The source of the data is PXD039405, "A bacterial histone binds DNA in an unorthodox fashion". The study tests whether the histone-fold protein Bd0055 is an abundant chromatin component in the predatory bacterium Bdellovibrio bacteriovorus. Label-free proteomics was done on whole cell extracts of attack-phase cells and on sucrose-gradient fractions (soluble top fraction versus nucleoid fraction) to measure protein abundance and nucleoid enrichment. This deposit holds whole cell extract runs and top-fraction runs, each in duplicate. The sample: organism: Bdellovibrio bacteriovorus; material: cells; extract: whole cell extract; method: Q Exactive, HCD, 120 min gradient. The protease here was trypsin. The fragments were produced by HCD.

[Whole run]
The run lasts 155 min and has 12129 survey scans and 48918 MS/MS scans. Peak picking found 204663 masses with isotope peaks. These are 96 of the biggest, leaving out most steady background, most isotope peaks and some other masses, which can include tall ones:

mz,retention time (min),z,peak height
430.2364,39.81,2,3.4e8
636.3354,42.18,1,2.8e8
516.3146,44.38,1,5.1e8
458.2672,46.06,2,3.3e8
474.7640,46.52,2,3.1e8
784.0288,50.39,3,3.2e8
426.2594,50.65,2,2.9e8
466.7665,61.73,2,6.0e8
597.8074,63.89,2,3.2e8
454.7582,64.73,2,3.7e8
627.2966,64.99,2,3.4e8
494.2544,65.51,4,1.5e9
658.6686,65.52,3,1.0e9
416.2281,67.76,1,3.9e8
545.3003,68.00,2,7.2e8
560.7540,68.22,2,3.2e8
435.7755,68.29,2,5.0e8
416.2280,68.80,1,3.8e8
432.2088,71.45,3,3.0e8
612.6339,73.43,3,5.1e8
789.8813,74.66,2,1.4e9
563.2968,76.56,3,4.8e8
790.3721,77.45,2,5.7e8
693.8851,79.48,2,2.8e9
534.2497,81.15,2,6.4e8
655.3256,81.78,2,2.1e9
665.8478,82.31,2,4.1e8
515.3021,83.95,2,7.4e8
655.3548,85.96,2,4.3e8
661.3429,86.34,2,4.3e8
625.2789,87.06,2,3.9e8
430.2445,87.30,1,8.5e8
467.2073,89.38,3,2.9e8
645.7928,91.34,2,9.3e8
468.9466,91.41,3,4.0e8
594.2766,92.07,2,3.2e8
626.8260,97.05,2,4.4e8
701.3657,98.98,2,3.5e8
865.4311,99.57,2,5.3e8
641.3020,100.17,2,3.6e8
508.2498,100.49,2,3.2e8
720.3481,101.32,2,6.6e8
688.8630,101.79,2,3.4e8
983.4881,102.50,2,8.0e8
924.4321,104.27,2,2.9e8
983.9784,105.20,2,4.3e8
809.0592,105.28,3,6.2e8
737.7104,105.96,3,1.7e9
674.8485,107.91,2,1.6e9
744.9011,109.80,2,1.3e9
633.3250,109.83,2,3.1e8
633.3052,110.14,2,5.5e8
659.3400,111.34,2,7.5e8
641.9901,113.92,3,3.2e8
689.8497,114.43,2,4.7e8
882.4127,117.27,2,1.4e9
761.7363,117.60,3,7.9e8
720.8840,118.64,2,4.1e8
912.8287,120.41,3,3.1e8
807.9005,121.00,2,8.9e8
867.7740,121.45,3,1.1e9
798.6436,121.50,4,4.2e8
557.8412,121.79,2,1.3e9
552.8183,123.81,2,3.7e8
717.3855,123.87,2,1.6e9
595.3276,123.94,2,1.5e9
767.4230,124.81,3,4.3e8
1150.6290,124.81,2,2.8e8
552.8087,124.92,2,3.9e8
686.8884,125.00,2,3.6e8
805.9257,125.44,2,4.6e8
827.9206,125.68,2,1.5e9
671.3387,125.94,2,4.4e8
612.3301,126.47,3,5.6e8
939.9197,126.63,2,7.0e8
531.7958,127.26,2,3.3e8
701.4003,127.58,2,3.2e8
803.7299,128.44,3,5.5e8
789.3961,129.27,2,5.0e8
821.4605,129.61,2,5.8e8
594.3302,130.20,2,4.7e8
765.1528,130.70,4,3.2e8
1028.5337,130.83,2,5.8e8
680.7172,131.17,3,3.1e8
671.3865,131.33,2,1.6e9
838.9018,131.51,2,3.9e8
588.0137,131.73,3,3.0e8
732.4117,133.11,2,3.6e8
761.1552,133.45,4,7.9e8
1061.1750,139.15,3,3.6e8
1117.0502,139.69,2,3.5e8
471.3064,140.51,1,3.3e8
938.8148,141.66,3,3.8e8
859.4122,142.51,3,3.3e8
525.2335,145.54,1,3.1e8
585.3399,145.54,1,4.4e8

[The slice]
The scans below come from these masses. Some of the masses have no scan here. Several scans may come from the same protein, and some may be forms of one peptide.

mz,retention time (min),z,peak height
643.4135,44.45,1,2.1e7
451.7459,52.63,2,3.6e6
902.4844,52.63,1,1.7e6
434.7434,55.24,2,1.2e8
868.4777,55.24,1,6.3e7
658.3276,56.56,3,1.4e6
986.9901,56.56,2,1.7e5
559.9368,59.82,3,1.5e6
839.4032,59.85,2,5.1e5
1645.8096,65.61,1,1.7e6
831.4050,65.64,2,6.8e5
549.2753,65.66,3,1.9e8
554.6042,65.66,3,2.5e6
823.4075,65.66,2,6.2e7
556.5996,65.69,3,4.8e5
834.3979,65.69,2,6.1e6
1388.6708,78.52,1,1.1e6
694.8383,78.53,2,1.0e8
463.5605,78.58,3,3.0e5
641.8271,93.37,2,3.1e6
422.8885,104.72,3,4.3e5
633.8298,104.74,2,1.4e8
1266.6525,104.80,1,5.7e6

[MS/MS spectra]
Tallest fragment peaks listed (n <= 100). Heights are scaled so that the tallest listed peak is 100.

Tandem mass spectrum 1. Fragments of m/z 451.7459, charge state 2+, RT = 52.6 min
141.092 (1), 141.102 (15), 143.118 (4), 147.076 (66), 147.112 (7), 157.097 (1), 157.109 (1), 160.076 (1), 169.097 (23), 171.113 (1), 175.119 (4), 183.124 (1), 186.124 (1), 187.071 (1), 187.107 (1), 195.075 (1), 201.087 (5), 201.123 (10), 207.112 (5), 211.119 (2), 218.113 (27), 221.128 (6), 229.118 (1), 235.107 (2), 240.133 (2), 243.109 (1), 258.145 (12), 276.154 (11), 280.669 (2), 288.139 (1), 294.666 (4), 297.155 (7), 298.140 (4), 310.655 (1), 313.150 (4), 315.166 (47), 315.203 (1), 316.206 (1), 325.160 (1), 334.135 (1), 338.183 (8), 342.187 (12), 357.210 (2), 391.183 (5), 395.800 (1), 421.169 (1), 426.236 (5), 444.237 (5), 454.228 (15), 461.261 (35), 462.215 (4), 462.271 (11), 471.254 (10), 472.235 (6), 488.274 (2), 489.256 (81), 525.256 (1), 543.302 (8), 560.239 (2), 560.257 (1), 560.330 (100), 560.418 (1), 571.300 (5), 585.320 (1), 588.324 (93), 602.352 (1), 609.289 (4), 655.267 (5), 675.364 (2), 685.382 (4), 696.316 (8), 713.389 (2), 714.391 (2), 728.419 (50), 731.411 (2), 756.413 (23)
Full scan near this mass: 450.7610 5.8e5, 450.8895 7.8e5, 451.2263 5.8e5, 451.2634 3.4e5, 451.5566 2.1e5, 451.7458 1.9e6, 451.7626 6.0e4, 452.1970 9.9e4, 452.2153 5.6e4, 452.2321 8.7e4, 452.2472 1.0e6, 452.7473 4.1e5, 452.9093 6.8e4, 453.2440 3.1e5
Hits:
* RANFVPAQ	99%
Protein: Peptidoglycan-associated lipoprotein (pal, Q6MQ51)
Marked peaks: 147.076 y1 | 218.113 y2 | 315.166 y3 | 342.187 b3 | 489.256 b4 | 588.324 b5 | 294.666 b5(2+) | 685.382 b6 | 756.413 b7 | 201.087 y2-NH3 | 297.155 y3-H2O | 298.140 y3-NH3 | 211.119 b2-NH3 | 325.160 b3-NH3 | 571.300 b5-NH3 | 461.261 a4 | 560.330 a5 | 728.419 a7 | 141.102 internal-PA-CO | 169.097 internal-PA
Probably co-isolated: KIDNPSSFADEK, charge 3, m/z 450.89; its peaks: 147.112 y1 | 276.154 y2 | 357.210 b3 | 391.183 y3 | 462.215 y4 | 471.254 b4 | 609.289 y5 | 696.316 y6

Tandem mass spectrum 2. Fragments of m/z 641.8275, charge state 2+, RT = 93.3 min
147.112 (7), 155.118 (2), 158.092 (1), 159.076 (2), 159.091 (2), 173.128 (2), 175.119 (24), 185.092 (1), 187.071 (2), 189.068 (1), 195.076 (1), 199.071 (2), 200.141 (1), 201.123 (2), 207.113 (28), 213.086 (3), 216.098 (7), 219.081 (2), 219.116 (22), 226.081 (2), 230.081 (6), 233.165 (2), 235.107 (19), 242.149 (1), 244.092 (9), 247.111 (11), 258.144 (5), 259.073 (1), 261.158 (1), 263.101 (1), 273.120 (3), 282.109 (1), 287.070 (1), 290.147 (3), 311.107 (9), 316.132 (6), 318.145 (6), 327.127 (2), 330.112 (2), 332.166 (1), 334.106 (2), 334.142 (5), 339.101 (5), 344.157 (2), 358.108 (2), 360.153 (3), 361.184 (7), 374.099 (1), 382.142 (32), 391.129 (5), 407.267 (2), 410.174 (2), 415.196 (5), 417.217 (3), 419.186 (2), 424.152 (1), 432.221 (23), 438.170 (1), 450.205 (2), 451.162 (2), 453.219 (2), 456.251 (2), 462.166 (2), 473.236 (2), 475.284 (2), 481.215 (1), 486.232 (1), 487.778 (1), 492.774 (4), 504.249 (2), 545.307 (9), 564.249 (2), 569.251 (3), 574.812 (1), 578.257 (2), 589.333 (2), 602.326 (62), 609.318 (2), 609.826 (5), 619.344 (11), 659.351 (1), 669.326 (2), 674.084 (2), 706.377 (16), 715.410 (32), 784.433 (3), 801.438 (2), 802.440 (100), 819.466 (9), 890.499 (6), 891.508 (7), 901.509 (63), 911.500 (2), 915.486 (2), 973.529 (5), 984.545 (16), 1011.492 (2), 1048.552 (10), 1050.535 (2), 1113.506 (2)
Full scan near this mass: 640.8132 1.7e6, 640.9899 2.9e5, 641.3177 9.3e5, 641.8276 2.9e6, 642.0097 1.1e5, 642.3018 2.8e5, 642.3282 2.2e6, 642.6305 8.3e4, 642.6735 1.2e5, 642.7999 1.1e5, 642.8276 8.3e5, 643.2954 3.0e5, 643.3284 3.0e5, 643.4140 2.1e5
Hits:
* AYM[Oxidation]VSLGIAADR	99%
Protein: Peptidoglycan-associated lipoprotein (pal, Q6MQ51)
Marked peaks: 175.119 y1 | 290.147 y2 | 361.184 y3 | 432.221 y4 | 545.307 y5 | 602.326 y6 | 715.410 y7 | 802.440 y8 | 901.509 y9 | 1048.552 y10 | 235.107 b2 | 382.142 b3 | 481.215 b4 | 158.092 y1-NH3 | 273.120 y2-NH3 | 344.157 y3-NH3 | 415.196 y4-NH3 | 784.433 y8-H2O | 984.545 y10-CH4SO | 318.145 b3-CH4SO | 504.249 b5-CH4SO | 207.113 a2 | 453.219 a4 | 609.826 p-CH4SO(2+) | 159.076 internal-AD-CO | 173.128 internal-SL-CO | 187.071 internal-AD | 201.123 internal-SL | 219.116 internal-M[Oxidation]V-CO | 242.149 internal-GIA | 247.111 internal-M[Oxidation]V | 258.144 internal-SLG | 311.107 internal-YM[Oxidation] | 316.132 internal-M[Oxidation]VS-H2O | 334.142 internal-M[Oxidation]VS | 410.174 internal-YM[Oxidation]V

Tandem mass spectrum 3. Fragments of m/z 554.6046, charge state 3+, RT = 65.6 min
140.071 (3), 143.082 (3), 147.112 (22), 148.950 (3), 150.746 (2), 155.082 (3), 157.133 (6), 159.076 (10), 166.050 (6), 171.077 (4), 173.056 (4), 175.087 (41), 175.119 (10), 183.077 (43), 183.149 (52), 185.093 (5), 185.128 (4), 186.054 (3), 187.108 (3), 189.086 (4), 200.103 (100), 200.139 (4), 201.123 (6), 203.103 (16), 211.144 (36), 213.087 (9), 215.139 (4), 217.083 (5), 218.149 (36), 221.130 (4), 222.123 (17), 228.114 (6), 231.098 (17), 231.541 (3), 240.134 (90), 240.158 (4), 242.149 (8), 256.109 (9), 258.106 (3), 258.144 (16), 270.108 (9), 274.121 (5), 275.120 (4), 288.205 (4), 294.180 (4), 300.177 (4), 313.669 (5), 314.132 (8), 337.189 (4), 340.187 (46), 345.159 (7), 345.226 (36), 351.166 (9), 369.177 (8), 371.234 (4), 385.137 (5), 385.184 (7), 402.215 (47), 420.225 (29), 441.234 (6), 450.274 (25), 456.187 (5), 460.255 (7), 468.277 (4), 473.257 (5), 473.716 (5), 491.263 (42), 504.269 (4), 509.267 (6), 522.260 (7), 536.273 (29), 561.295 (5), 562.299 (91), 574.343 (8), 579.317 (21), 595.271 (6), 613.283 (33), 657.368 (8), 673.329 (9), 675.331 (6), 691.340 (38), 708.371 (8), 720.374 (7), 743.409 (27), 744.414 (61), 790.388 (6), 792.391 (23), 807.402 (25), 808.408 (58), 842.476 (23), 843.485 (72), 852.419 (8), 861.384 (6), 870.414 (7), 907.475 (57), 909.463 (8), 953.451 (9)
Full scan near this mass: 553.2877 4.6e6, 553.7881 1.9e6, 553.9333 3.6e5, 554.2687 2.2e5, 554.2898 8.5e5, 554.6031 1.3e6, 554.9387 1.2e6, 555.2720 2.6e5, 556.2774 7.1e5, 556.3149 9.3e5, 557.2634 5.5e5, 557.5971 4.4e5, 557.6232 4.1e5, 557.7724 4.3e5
Hits:
* EKPLETGDTEAAW[Oxidation]AK	90%
Protein: Peptidoglycan-associated lipoprotein (pal, Q6MQ51)
Marked peaks: 147.112 y1 | 218.149 y2 | 420.225 y3 | 491.263 y4 | 562.299 y5 | 691.340 y6 | 792.391 y7 | 258.144 b2 | 468.277 b4 | 870.414 b8 | 200.139 y2-H2O | 201.123 y2-NH3 | 402.215 y3-H2O | 673.329 y6-H2O | 473.716 y9-H2O(2+) | 240.134 b2-H2O | 337.189 b3-H2O | 450.274 b4-H2O | 579.317 b5-H2O | 852.419 b8-H2O | 953.451 b9-H2O | 613.283 b12-NH3(2+) | 340.187 internal-PLE | 441.234 internal-PLET

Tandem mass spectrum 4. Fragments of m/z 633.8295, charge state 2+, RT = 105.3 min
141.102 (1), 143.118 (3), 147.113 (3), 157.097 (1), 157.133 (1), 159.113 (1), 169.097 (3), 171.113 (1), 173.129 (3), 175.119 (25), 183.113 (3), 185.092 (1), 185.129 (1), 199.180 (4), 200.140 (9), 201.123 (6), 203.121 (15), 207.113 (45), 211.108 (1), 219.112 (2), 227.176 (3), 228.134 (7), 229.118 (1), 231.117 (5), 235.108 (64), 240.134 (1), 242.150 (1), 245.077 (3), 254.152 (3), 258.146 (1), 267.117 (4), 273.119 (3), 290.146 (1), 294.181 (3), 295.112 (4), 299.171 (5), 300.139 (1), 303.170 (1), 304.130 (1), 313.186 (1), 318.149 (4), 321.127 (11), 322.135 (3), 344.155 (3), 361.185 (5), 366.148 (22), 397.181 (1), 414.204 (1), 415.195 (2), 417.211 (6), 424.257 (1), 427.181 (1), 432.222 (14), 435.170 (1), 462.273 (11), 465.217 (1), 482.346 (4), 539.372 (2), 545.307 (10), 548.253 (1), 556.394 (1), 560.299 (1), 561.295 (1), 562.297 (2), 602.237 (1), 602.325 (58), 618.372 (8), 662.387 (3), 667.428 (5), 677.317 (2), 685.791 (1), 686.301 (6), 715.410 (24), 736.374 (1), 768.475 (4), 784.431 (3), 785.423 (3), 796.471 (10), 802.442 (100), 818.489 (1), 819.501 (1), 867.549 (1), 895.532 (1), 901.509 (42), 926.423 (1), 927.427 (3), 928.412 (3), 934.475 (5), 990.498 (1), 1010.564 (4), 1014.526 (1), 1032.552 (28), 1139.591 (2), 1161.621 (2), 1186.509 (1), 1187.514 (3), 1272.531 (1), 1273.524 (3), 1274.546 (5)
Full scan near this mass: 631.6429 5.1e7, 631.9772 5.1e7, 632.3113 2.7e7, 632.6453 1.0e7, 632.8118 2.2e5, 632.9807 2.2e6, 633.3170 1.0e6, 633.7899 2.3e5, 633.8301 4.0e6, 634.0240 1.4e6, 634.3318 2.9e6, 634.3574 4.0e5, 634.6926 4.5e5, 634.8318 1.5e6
Relative to scan 2, this peptide measures about 16.00 Da lighter. Recurring here: scan 2's y2, y3, y4, y5, y6, y7, y8 and y9. Moved by the same mass: scan 2's b3 to 366.148, b4 to 465.217, y10 to 1032.552.
Hits:
* AYMVSLGIAADR	99%
Protein: Peptidoglycan-associated lipoprotein (pal, Q6MQ51)
Marked peaks: 175.119 y1 | 290.146 y2 | 361.185 y3 | 432.222 y4 | 545.307 y5 | 602.325 y6 | 715.410 y7 | 802.442 y8 | 901.509 y9 | 1032.552 y10 | 235.108 b2 | 366.148 b3 | 465.217 b4 | 273.119 y2-NH3 | 344.155 y3-NH3 | 415.195 y4-NH3 | 784.431 y8-H2O | 785.423 y8-NH3 | 207.113 a2 | 143.118 internal-LG-CO | 157.133 internal-IA-CO | 171.113 internal-LG | 173.129 internal-SL-CO | 183.113 internal-SL-H2O | 185.129 internal-IA | 201.123 internal-SL | 203.121 internal-MV-CO | 231.117 internal-MV | 240.134 internal-SLG-H2O | 242.150 internal-GIA | 258.146 internal-SLG | 267.117 internal-YM-CO | 295.112 internal-YM | 300.139 internal-MVS-H2O | 313.186 internal-GIAA | 318.149 internal-MVS

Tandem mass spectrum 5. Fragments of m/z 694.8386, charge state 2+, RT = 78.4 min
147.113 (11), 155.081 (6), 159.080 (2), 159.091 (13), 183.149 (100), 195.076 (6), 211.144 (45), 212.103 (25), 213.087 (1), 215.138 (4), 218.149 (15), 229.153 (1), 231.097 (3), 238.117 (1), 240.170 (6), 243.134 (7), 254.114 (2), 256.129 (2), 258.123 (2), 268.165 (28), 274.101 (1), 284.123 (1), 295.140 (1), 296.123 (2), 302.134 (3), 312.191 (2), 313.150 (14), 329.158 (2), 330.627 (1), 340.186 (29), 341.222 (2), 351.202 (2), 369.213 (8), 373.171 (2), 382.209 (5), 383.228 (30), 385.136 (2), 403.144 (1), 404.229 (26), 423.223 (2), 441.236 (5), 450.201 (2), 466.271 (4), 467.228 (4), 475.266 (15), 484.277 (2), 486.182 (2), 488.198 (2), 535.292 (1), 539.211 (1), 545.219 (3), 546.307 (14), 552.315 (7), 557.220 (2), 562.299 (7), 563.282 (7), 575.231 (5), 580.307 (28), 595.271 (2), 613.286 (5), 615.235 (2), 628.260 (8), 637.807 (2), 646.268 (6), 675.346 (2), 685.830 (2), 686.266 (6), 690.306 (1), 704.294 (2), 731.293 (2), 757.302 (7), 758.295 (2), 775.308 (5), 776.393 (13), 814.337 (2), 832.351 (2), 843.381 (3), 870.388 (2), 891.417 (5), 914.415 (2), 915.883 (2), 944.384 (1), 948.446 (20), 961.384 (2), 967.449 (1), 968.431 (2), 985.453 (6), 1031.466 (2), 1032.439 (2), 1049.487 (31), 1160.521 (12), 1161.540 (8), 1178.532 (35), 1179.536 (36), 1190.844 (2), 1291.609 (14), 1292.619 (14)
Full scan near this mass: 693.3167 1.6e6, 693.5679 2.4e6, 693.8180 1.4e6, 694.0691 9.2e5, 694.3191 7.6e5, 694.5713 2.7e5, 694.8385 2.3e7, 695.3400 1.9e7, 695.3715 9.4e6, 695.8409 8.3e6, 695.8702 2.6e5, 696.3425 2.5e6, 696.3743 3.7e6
Hits:
* PLETGDTEAAWAK	99%
Protein: Peptidoglycan-associated lipoprotein (pal, Q6MQ51)
Marked peaks: 147.113 y1 | 218.149 y2 | 404.229 y3 | 475.266 y4 | 546.307 y5 | 675.346 y6 | 776.393 y7 | 891.417 y8 | 948.446 y9 | 1049.487 y10 | 1178.532 y11 | 1291.609 y12 | 211.144 b2 | 340.186 b3 | 441.236 b4 | 613.286 b6 | 843.381 b8 | 914.415 b9 | 985.453 b10 | 1031.466 y10-H2O | 1160.521 y11-H2O | 637.807 y12-NH3(2+) | 423.223 b4-H2O | 595.271 b6-H2O | 967.449 b10-H2O | 183.149 a2 | 312.191 a3 | 685.830 p-H2O(2+) | 213.087 internal-ET-H2O | 215.138 internal-LE-CO | 231.097 internal-ET | 243.134 internal-LE | 258.123 internal-AW | 274.101 internal-TGD | 284.123 internal-TEA-H2O | 302.134 internal-TEA | 329.158 internal-AAW | 373.171 internal-TEAA | 403.144 internal-ETGD | 159.091 W immonium | 1179.536 y11+i | 1292.619 y12+i

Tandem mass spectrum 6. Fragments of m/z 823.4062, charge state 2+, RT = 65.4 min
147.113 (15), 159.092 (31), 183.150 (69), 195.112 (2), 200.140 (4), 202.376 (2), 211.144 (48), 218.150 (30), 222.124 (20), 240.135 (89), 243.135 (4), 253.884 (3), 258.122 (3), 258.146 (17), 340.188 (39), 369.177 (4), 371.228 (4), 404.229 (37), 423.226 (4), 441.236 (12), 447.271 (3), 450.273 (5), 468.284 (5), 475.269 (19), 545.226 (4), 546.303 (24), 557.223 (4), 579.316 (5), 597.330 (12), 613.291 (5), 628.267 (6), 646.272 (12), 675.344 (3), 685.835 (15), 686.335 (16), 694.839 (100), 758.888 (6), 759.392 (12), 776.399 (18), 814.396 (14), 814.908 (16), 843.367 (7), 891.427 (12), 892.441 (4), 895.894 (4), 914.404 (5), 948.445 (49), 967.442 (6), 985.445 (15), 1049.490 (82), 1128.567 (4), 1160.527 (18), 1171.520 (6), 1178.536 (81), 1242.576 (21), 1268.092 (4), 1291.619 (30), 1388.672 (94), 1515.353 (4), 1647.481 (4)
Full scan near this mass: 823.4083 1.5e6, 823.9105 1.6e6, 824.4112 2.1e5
Relative to scan 3, the neutral mass is about 15.99 Da lighter. The peaks in common include scan 3's b2, b4, y1 and y2. Moved by the same mass: that scan's y3 to 404.229, y4 to 475.269, y5 to 546.303, y6 to 675.344, y7 to 776.399.
Hits:
* EKPLETGDTEAAWAK	99%
Protein: Peptidoglycan-associated lipoprotein (pal, Q6MQ51)
Marked peaks: 147.113 y1 | 218.150 y2 | 404.229 y3 | 475.269 y4 | 546.303 y5 | 675.344 y6 | 776.399 y7 | 891.427 y8 | 948.445 y9 | 1049.490 y10 | 1178.536 y11 | 1291.619 y12 | 1388.672 y13 | 694.839 y13(2+) | 758.888 y14(2+) | 258.146 b2 | 468.284 b4 | 597.330 b5 | 1242.576 b12 | 200.140 y2-H2O | 1160.527 y11-H2O | 685.835 y13-H2O(2+) | 686.335 y13-NH3(2+) | 240.135 b2-H2O | 450.273 b4-H2O | 579.316 b5-H2O | 613.291 b12-NH3(2+) | 814.396 p-H2O(2+) | 814.908 p-NH3(2+) | 183.150 internal-PL-CO | 211.144 internal-PL | 243.135 internal-LE | 258.122 internal-AW | 340.188 internal-PLE | 441.236 internal-PLET | 159.092 W immonium

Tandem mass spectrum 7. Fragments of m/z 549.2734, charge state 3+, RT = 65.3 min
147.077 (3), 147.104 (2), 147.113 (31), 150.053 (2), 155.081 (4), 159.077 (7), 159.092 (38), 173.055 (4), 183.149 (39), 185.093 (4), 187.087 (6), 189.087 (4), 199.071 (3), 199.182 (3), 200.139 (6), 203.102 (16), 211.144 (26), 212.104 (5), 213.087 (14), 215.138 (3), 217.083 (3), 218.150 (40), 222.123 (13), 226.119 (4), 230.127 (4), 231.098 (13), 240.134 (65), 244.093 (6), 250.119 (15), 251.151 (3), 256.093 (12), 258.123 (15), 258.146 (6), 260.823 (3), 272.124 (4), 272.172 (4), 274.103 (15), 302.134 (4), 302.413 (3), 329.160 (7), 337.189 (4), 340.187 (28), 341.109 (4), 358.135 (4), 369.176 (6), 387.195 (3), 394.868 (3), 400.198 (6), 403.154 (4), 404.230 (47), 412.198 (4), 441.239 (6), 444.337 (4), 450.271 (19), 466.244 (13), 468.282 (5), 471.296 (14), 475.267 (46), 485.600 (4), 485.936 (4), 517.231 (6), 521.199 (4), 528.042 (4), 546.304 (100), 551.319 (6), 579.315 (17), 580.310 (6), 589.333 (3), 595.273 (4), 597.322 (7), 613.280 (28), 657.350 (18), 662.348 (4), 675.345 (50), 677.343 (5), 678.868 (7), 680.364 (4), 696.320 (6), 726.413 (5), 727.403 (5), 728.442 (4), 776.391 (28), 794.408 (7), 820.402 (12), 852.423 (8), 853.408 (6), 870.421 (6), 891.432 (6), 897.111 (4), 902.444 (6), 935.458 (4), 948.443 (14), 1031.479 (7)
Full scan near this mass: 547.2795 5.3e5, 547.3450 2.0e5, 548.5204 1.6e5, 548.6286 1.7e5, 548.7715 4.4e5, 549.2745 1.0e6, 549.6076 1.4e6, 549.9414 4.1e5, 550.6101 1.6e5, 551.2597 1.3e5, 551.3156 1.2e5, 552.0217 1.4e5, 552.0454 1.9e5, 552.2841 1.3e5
Same neutral mass as scan 6, in a different charge state and at about the same time. The peaks in common include that scan's y1, y2, y3, y4, y5, y6, y7 and y9.
Hits:
* EKPLETGDTEAAWAK	99%
Protein: Peptidoglycan-associated lipoprotein (pal, Q6MQ51)
Marked peaks: 147.113 y1 | 218.150 y2 | 404.230 y3 | 475.267 y4 | 546.304 y5 | 675.345 y6 | 776.391 y7 | 948.443 y9 | 258.146 b2 | 468.282 b4 | 597.322 b5 | 870.421 b8 | 200.139 y2-H2O | 1031.479 y10-H2O | 240.134 b2-H2O | 337.189 b3-H2O | 450.271 b4-H2O | 579.315 b5-H2O | 680.364 b6-H2O | 613.280 b12-NH3(2+) | 159.077 internal-TG | 173.055 internal-GD | 183.149 internal-PL-CO | 189.087 internal-DT-CO | 199.071 internal-DT-H2O | 203.102 internal-ET-CO | 211.144 internal-PL | 213.087 internal-ET-H2O | 217.083 internal-DT | 230.127 internal-AW-CO | 231.098 internal-ET | 256.093 internal-TGD-H2O | 258.123 internal-AW | 272.124 internal-EAA | 274.103 internal-TGD | 302.134 internal-TEA | 329.160 internal-AAW | 340.187 internal-PLE | 400.198 internal-AAWA | 159.092 W immonium

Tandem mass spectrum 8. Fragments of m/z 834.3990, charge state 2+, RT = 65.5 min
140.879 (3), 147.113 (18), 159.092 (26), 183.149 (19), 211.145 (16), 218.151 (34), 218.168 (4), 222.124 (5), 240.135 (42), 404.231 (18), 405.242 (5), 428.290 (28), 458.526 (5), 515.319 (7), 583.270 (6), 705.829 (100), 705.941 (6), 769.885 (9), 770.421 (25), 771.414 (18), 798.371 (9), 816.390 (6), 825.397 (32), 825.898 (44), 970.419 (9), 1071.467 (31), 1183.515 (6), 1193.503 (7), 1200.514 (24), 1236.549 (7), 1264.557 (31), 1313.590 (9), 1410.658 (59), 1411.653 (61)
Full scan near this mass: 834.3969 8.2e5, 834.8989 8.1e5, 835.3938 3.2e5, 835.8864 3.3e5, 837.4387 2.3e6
Compared with scan 7, the neutral mass is about 21.99 Da heavier. Recurring here: that scan's y1, y2 and y3. Moved by the same mass: that scan's y7 to 798.371, y9 to 970.419.
Hits:
* EKPLETGDTEAAWAK with a sodium ion in place of a proton (+21.982 Da); the site is not settled	90%
Protein: Peptidoglycan-associated lipoprotein (pal, Q6MQ51)
Marked peaks: 147.113 y1 | 218.151 y2 | 404.231 y3 | 798.371 y7 | 970.419 y9 | 1071.467 y10 | 1200.514 y11 | 1313.590 y12 | 1410.658 y13 | 705.829 y13(2+) | 769.885 y14(2+) | 1264.557 b12 | 240.135 b2-H2O | 825.397 p-H2O(2+) | 825.898 p-NH3(2+) | 183.149 internal-PL-CO | 211.145 internal-PL | 159.092 W immonium | 1411.653 y13+i

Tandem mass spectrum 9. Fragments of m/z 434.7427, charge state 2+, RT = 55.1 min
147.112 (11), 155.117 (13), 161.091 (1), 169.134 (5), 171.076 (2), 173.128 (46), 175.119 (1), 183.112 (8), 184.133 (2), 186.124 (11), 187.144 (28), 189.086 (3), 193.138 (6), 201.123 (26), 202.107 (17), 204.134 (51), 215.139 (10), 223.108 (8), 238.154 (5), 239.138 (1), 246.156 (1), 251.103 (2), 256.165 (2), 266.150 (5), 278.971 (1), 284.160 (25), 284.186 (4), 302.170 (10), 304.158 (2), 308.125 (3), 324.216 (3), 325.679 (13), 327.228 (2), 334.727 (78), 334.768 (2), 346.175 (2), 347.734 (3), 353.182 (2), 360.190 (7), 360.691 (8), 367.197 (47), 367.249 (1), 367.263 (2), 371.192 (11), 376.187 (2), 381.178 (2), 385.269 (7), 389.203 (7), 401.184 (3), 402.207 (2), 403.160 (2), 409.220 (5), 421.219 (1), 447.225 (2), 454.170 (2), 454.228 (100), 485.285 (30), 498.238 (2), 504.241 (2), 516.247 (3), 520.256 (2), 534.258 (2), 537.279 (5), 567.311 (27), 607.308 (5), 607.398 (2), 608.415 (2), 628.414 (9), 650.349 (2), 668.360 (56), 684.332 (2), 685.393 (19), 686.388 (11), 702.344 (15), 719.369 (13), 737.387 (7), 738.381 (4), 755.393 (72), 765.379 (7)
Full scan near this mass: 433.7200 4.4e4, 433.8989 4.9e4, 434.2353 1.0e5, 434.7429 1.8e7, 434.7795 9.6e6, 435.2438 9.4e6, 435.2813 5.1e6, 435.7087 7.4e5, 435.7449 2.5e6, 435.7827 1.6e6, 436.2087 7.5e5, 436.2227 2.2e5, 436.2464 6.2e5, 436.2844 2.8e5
Hits:
* LSTISYGK	99%
Protein: Peptidoglycan-associated lipoprotein (pal, Q6MQ51)
Marked peaks: 147.112 y1 | 204.134 y2 | 367.197 y3 | 454.228 y4 | 567.311 y5 | 284.160 y5(2+) | 668.360 y6 | 755.393 y7 | 201.123 b2 | 302.170 b3 | 186.124 y2-H2O | 650.349 y6-H2O | 325.679 y6-H2O(2+) | 737.387 y7-H2O | 183.112 b2-H2O | 173.128 a2 | 161.091 internal-ST-CO | 171.076 internal-ST-H2O | 187.144 internal-TI-CO | 189.086 internal-ST | 215.139 internal-TI | 223.108 internal-SY-CO | 251.103 internal-SY | 308.125 internal-SYG | 389.203 internal-STIS

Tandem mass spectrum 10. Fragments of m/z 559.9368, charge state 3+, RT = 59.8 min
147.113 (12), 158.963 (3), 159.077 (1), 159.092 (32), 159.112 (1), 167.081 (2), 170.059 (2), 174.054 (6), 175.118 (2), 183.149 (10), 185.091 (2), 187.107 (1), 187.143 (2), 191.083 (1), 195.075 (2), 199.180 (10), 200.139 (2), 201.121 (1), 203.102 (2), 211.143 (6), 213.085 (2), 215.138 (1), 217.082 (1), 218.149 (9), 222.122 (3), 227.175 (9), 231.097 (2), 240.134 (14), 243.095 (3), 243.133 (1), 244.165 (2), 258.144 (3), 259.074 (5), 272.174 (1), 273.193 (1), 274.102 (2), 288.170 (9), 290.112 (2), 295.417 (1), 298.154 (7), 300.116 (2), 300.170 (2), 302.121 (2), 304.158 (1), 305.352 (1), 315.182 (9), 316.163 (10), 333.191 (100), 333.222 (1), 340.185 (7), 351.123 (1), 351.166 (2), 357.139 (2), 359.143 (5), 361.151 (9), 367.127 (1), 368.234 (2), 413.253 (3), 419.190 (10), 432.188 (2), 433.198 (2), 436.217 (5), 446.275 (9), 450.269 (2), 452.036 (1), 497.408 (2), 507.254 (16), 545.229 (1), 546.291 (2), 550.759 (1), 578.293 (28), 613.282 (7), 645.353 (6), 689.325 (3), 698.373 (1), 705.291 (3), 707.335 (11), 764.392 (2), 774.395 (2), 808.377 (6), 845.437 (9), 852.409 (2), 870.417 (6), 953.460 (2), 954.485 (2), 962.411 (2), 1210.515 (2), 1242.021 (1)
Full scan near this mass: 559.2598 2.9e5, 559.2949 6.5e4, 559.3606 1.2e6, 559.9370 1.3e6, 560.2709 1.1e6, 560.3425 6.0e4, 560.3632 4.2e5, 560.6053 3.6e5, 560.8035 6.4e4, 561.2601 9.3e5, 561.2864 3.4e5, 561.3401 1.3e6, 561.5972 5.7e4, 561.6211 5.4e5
Against scan 7, this peptide measures about 31.99 Da heavier. Shared peaks include that scan's b2, b8, y1 and y2. Shifted by that mass: that scan's y3 to 436.217, y4 to 507.254, y5 to 578.293, y6 to 707.335, y7 to 808.377.
Hits:
* EKPLETGDTEAAW[Dioxidation]AK	90%
Protein: Peptidoglycan-associated lipoprotein (pal, Q6MQ51)
Marked peaks: 147.113 y1 | 218.149 y2 | 436.217 y3 | 507.254 y4 | 578.293 y5 | 707.335 y6 | 808.377 y7 | 1210.515 y11 | 258.144 b2 | 698.373 b6 | 870.417 b8 | 550.759 b10(2+) | 200.139 y2-H2O | 201.121 y2-NH3 | 419.190 y3-NH3 | 689.325 y6-H2O | 962.411 y9-H2O | 240.134 b2-H2O | 450.269 b4-H2O | 852.409 b8-H2O | 953.460 b9-H2O | 613.282 b12-NH3(2+) | 274.102 internal-TGD | 340.185 internal-PLE | 361.151 internal-AAW[Dioxidation] | 432.188 internal-AAW[Dioxidation]A | 159.092 W immonium

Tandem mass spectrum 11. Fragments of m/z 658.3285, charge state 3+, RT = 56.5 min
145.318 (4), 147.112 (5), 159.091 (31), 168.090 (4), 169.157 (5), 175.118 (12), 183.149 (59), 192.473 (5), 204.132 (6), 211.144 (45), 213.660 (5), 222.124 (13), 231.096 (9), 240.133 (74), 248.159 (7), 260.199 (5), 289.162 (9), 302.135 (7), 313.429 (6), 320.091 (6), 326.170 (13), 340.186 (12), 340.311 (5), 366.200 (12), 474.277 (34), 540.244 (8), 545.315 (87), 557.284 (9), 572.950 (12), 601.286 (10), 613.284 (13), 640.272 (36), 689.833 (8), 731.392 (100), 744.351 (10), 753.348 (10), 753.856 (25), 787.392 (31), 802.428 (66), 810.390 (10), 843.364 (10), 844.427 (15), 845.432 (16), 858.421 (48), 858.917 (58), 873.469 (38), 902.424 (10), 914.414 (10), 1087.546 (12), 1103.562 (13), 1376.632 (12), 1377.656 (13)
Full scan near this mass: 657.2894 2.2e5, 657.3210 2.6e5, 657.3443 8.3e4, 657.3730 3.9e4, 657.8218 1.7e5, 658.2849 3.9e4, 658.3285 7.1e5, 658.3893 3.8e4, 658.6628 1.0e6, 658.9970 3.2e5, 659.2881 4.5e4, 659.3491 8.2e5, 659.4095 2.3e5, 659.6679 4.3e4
Compared with scan 7, this peptide measures about 327.17 Da heavier. Shifted by that mass: that scan's y1 to 474.277 (y3 here), y2 to 545.315 (y4 here), y3 to 731.392 (y5 here), y4 to 802.428 (y6 here), y5 to 873.469 (y7 here).
Hits:
* EKPLETGDTEAAWAK[Carbamidomethyl]NR	90%
Protein: Peptidoglycan-associated lipoprotein (pal, Q6MQ51)
Marked peaks: 175.118 y1 | 289.162 y2 | 474.277 y3 | 545.315 y4 | 731.392 y5 | 366.200 y5(2+) | 802.428 y6 | 873.469 y7 | 1103.562 y9 | 753.348 y13(2+) | 858.421 y15(2+) | 601.286 y10-NH3(2+) | 744.351 y13-H2O(2+) | 240.133 b2-H2O | 613.284 b12-NH3(2+) | 183.149 internal-PL-CO | 211.144 internal-PL | 231.096 internal-ET | 302.135 internal-TEA | 340.186 internal-PLE | 557.284 internal-WAK[Carbamidomethyl]N | 159.091 W immonium | 858.917 y15(2+)+i

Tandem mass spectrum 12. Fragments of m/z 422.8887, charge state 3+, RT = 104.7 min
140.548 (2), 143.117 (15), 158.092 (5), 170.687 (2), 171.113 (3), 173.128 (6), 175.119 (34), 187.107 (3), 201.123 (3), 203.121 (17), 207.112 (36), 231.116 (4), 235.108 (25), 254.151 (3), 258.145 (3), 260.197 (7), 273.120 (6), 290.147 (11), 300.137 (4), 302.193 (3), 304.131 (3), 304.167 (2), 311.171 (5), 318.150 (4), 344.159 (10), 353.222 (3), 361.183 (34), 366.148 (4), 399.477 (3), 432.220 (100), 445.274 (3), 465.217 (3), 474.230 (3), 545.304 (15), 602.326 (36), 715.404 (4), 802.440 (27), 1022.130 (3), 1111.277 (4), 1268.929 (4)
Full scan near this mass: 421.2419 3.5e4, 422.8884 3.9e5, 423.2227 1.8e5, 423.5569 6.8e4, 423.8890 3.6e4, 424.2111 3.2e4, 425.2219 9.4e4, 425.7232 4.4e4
The same neutral mass as scan 4, in a different charge state. The peaks in common include scan 4's y1, y2, y3, y4, y5, y6, y7 and y8.
Hits:
* AYMVSLGIAADR	99%
Protein: Peptidoglycan-associated lipoprotein (pal, Q6MQ51)
Marked peaks: 175.119 y1 | 290.147 y2 | 361.183 y3 | 432.220 y4 | 545.304 y5 | 602.326 y6 | 715.404 y7 | 802.440 y8 | 235.108 b2 | 366.148 b3 | 465.217 b4 | 158.092 y1-NH3 | 273.120 y2-NH3 | 344.159 y3-NH3 | 207.112 a2 | 143.117 internal-LG-CO | 171.113 internal-LG | 173.128 internal-SL-CO | 187.107 internal-VS | 201.123 internal-SL | 203.121 internal-MV-CO | 231.116 internal-MV | 258.145 internal-SLG | 300.137 internal-MVS-H2O | 318.150 internal-MVS

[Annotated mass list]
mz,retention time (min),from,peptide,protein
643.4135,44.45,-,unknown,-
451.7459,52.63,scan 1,RANFVPAQ,pal
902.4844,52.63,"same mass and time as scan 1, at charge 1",RANFVPAQ,pal
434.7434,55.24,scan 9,LSTISYGK,pal
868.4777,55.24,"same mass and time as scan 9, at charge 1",LSTISYGK,pal
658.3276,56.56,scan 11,EKPLETGDTEAAWAK[Carbamidomethyl]NR,pal
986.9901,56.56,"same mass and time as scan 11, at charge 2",EKPLETGDTEAAWAK[Carbamidomethyl]NR,pal
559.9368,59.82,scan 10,EKPLETGDTEAAW[Dioxidation]AK,pal
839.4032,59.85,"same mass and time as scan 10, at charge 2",EKPLETGDTEAAW[Dioxidation]AK,pal
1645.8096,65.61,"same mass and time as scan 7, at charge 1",EKPLETGDTEAAWAK,pal
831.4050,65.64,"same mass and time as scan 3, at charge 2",EKPLETGDTEAAW[Oxidation]AK,pal
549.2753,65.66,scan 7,EKPLETGDTEAAWAK,pal
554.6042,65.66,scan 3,EKPLETGDTEAAW[Oxidation]AK,pal
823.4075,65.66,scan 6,EKPLETGDTEAAWAK,pal
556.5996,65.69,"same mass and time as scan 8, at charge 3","EKPLETGDTEAAWAK plus a sodium ion in place of a proton (+21.982 Da), site not determined",pal
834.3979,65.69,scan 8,EKPLETGDTEAAWAK with a sodium ion in place of a proton (+21.982 Da); the site is not settled,pal
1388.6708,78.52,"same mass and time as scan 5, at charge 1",PLETGDTEAAWAK,pal
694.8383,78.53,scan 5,PLETGDTEAAWAK,pal
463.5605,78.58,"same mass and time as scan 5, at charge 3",PLETGDTEAAWAK,pal
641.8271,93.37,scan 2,AYM[Oxidation]VSLGIAADR,pal
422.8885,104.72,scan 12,AYMVSLGIAADR,pal
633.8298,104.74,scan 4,AYMVSLGIAADR,pal
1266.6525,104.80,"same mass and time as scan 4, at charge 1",AYMVSLGIAADR,pal

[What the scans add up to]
- Scans 1, 2, 3, 4, 5, 6, 7, 8, 9, 10, 11 and 12: 6 peptides of Peptidoglycan-associated lipoprotein (pal, Q6MQ51). These scans cover residues 124-168 of its 168 residues.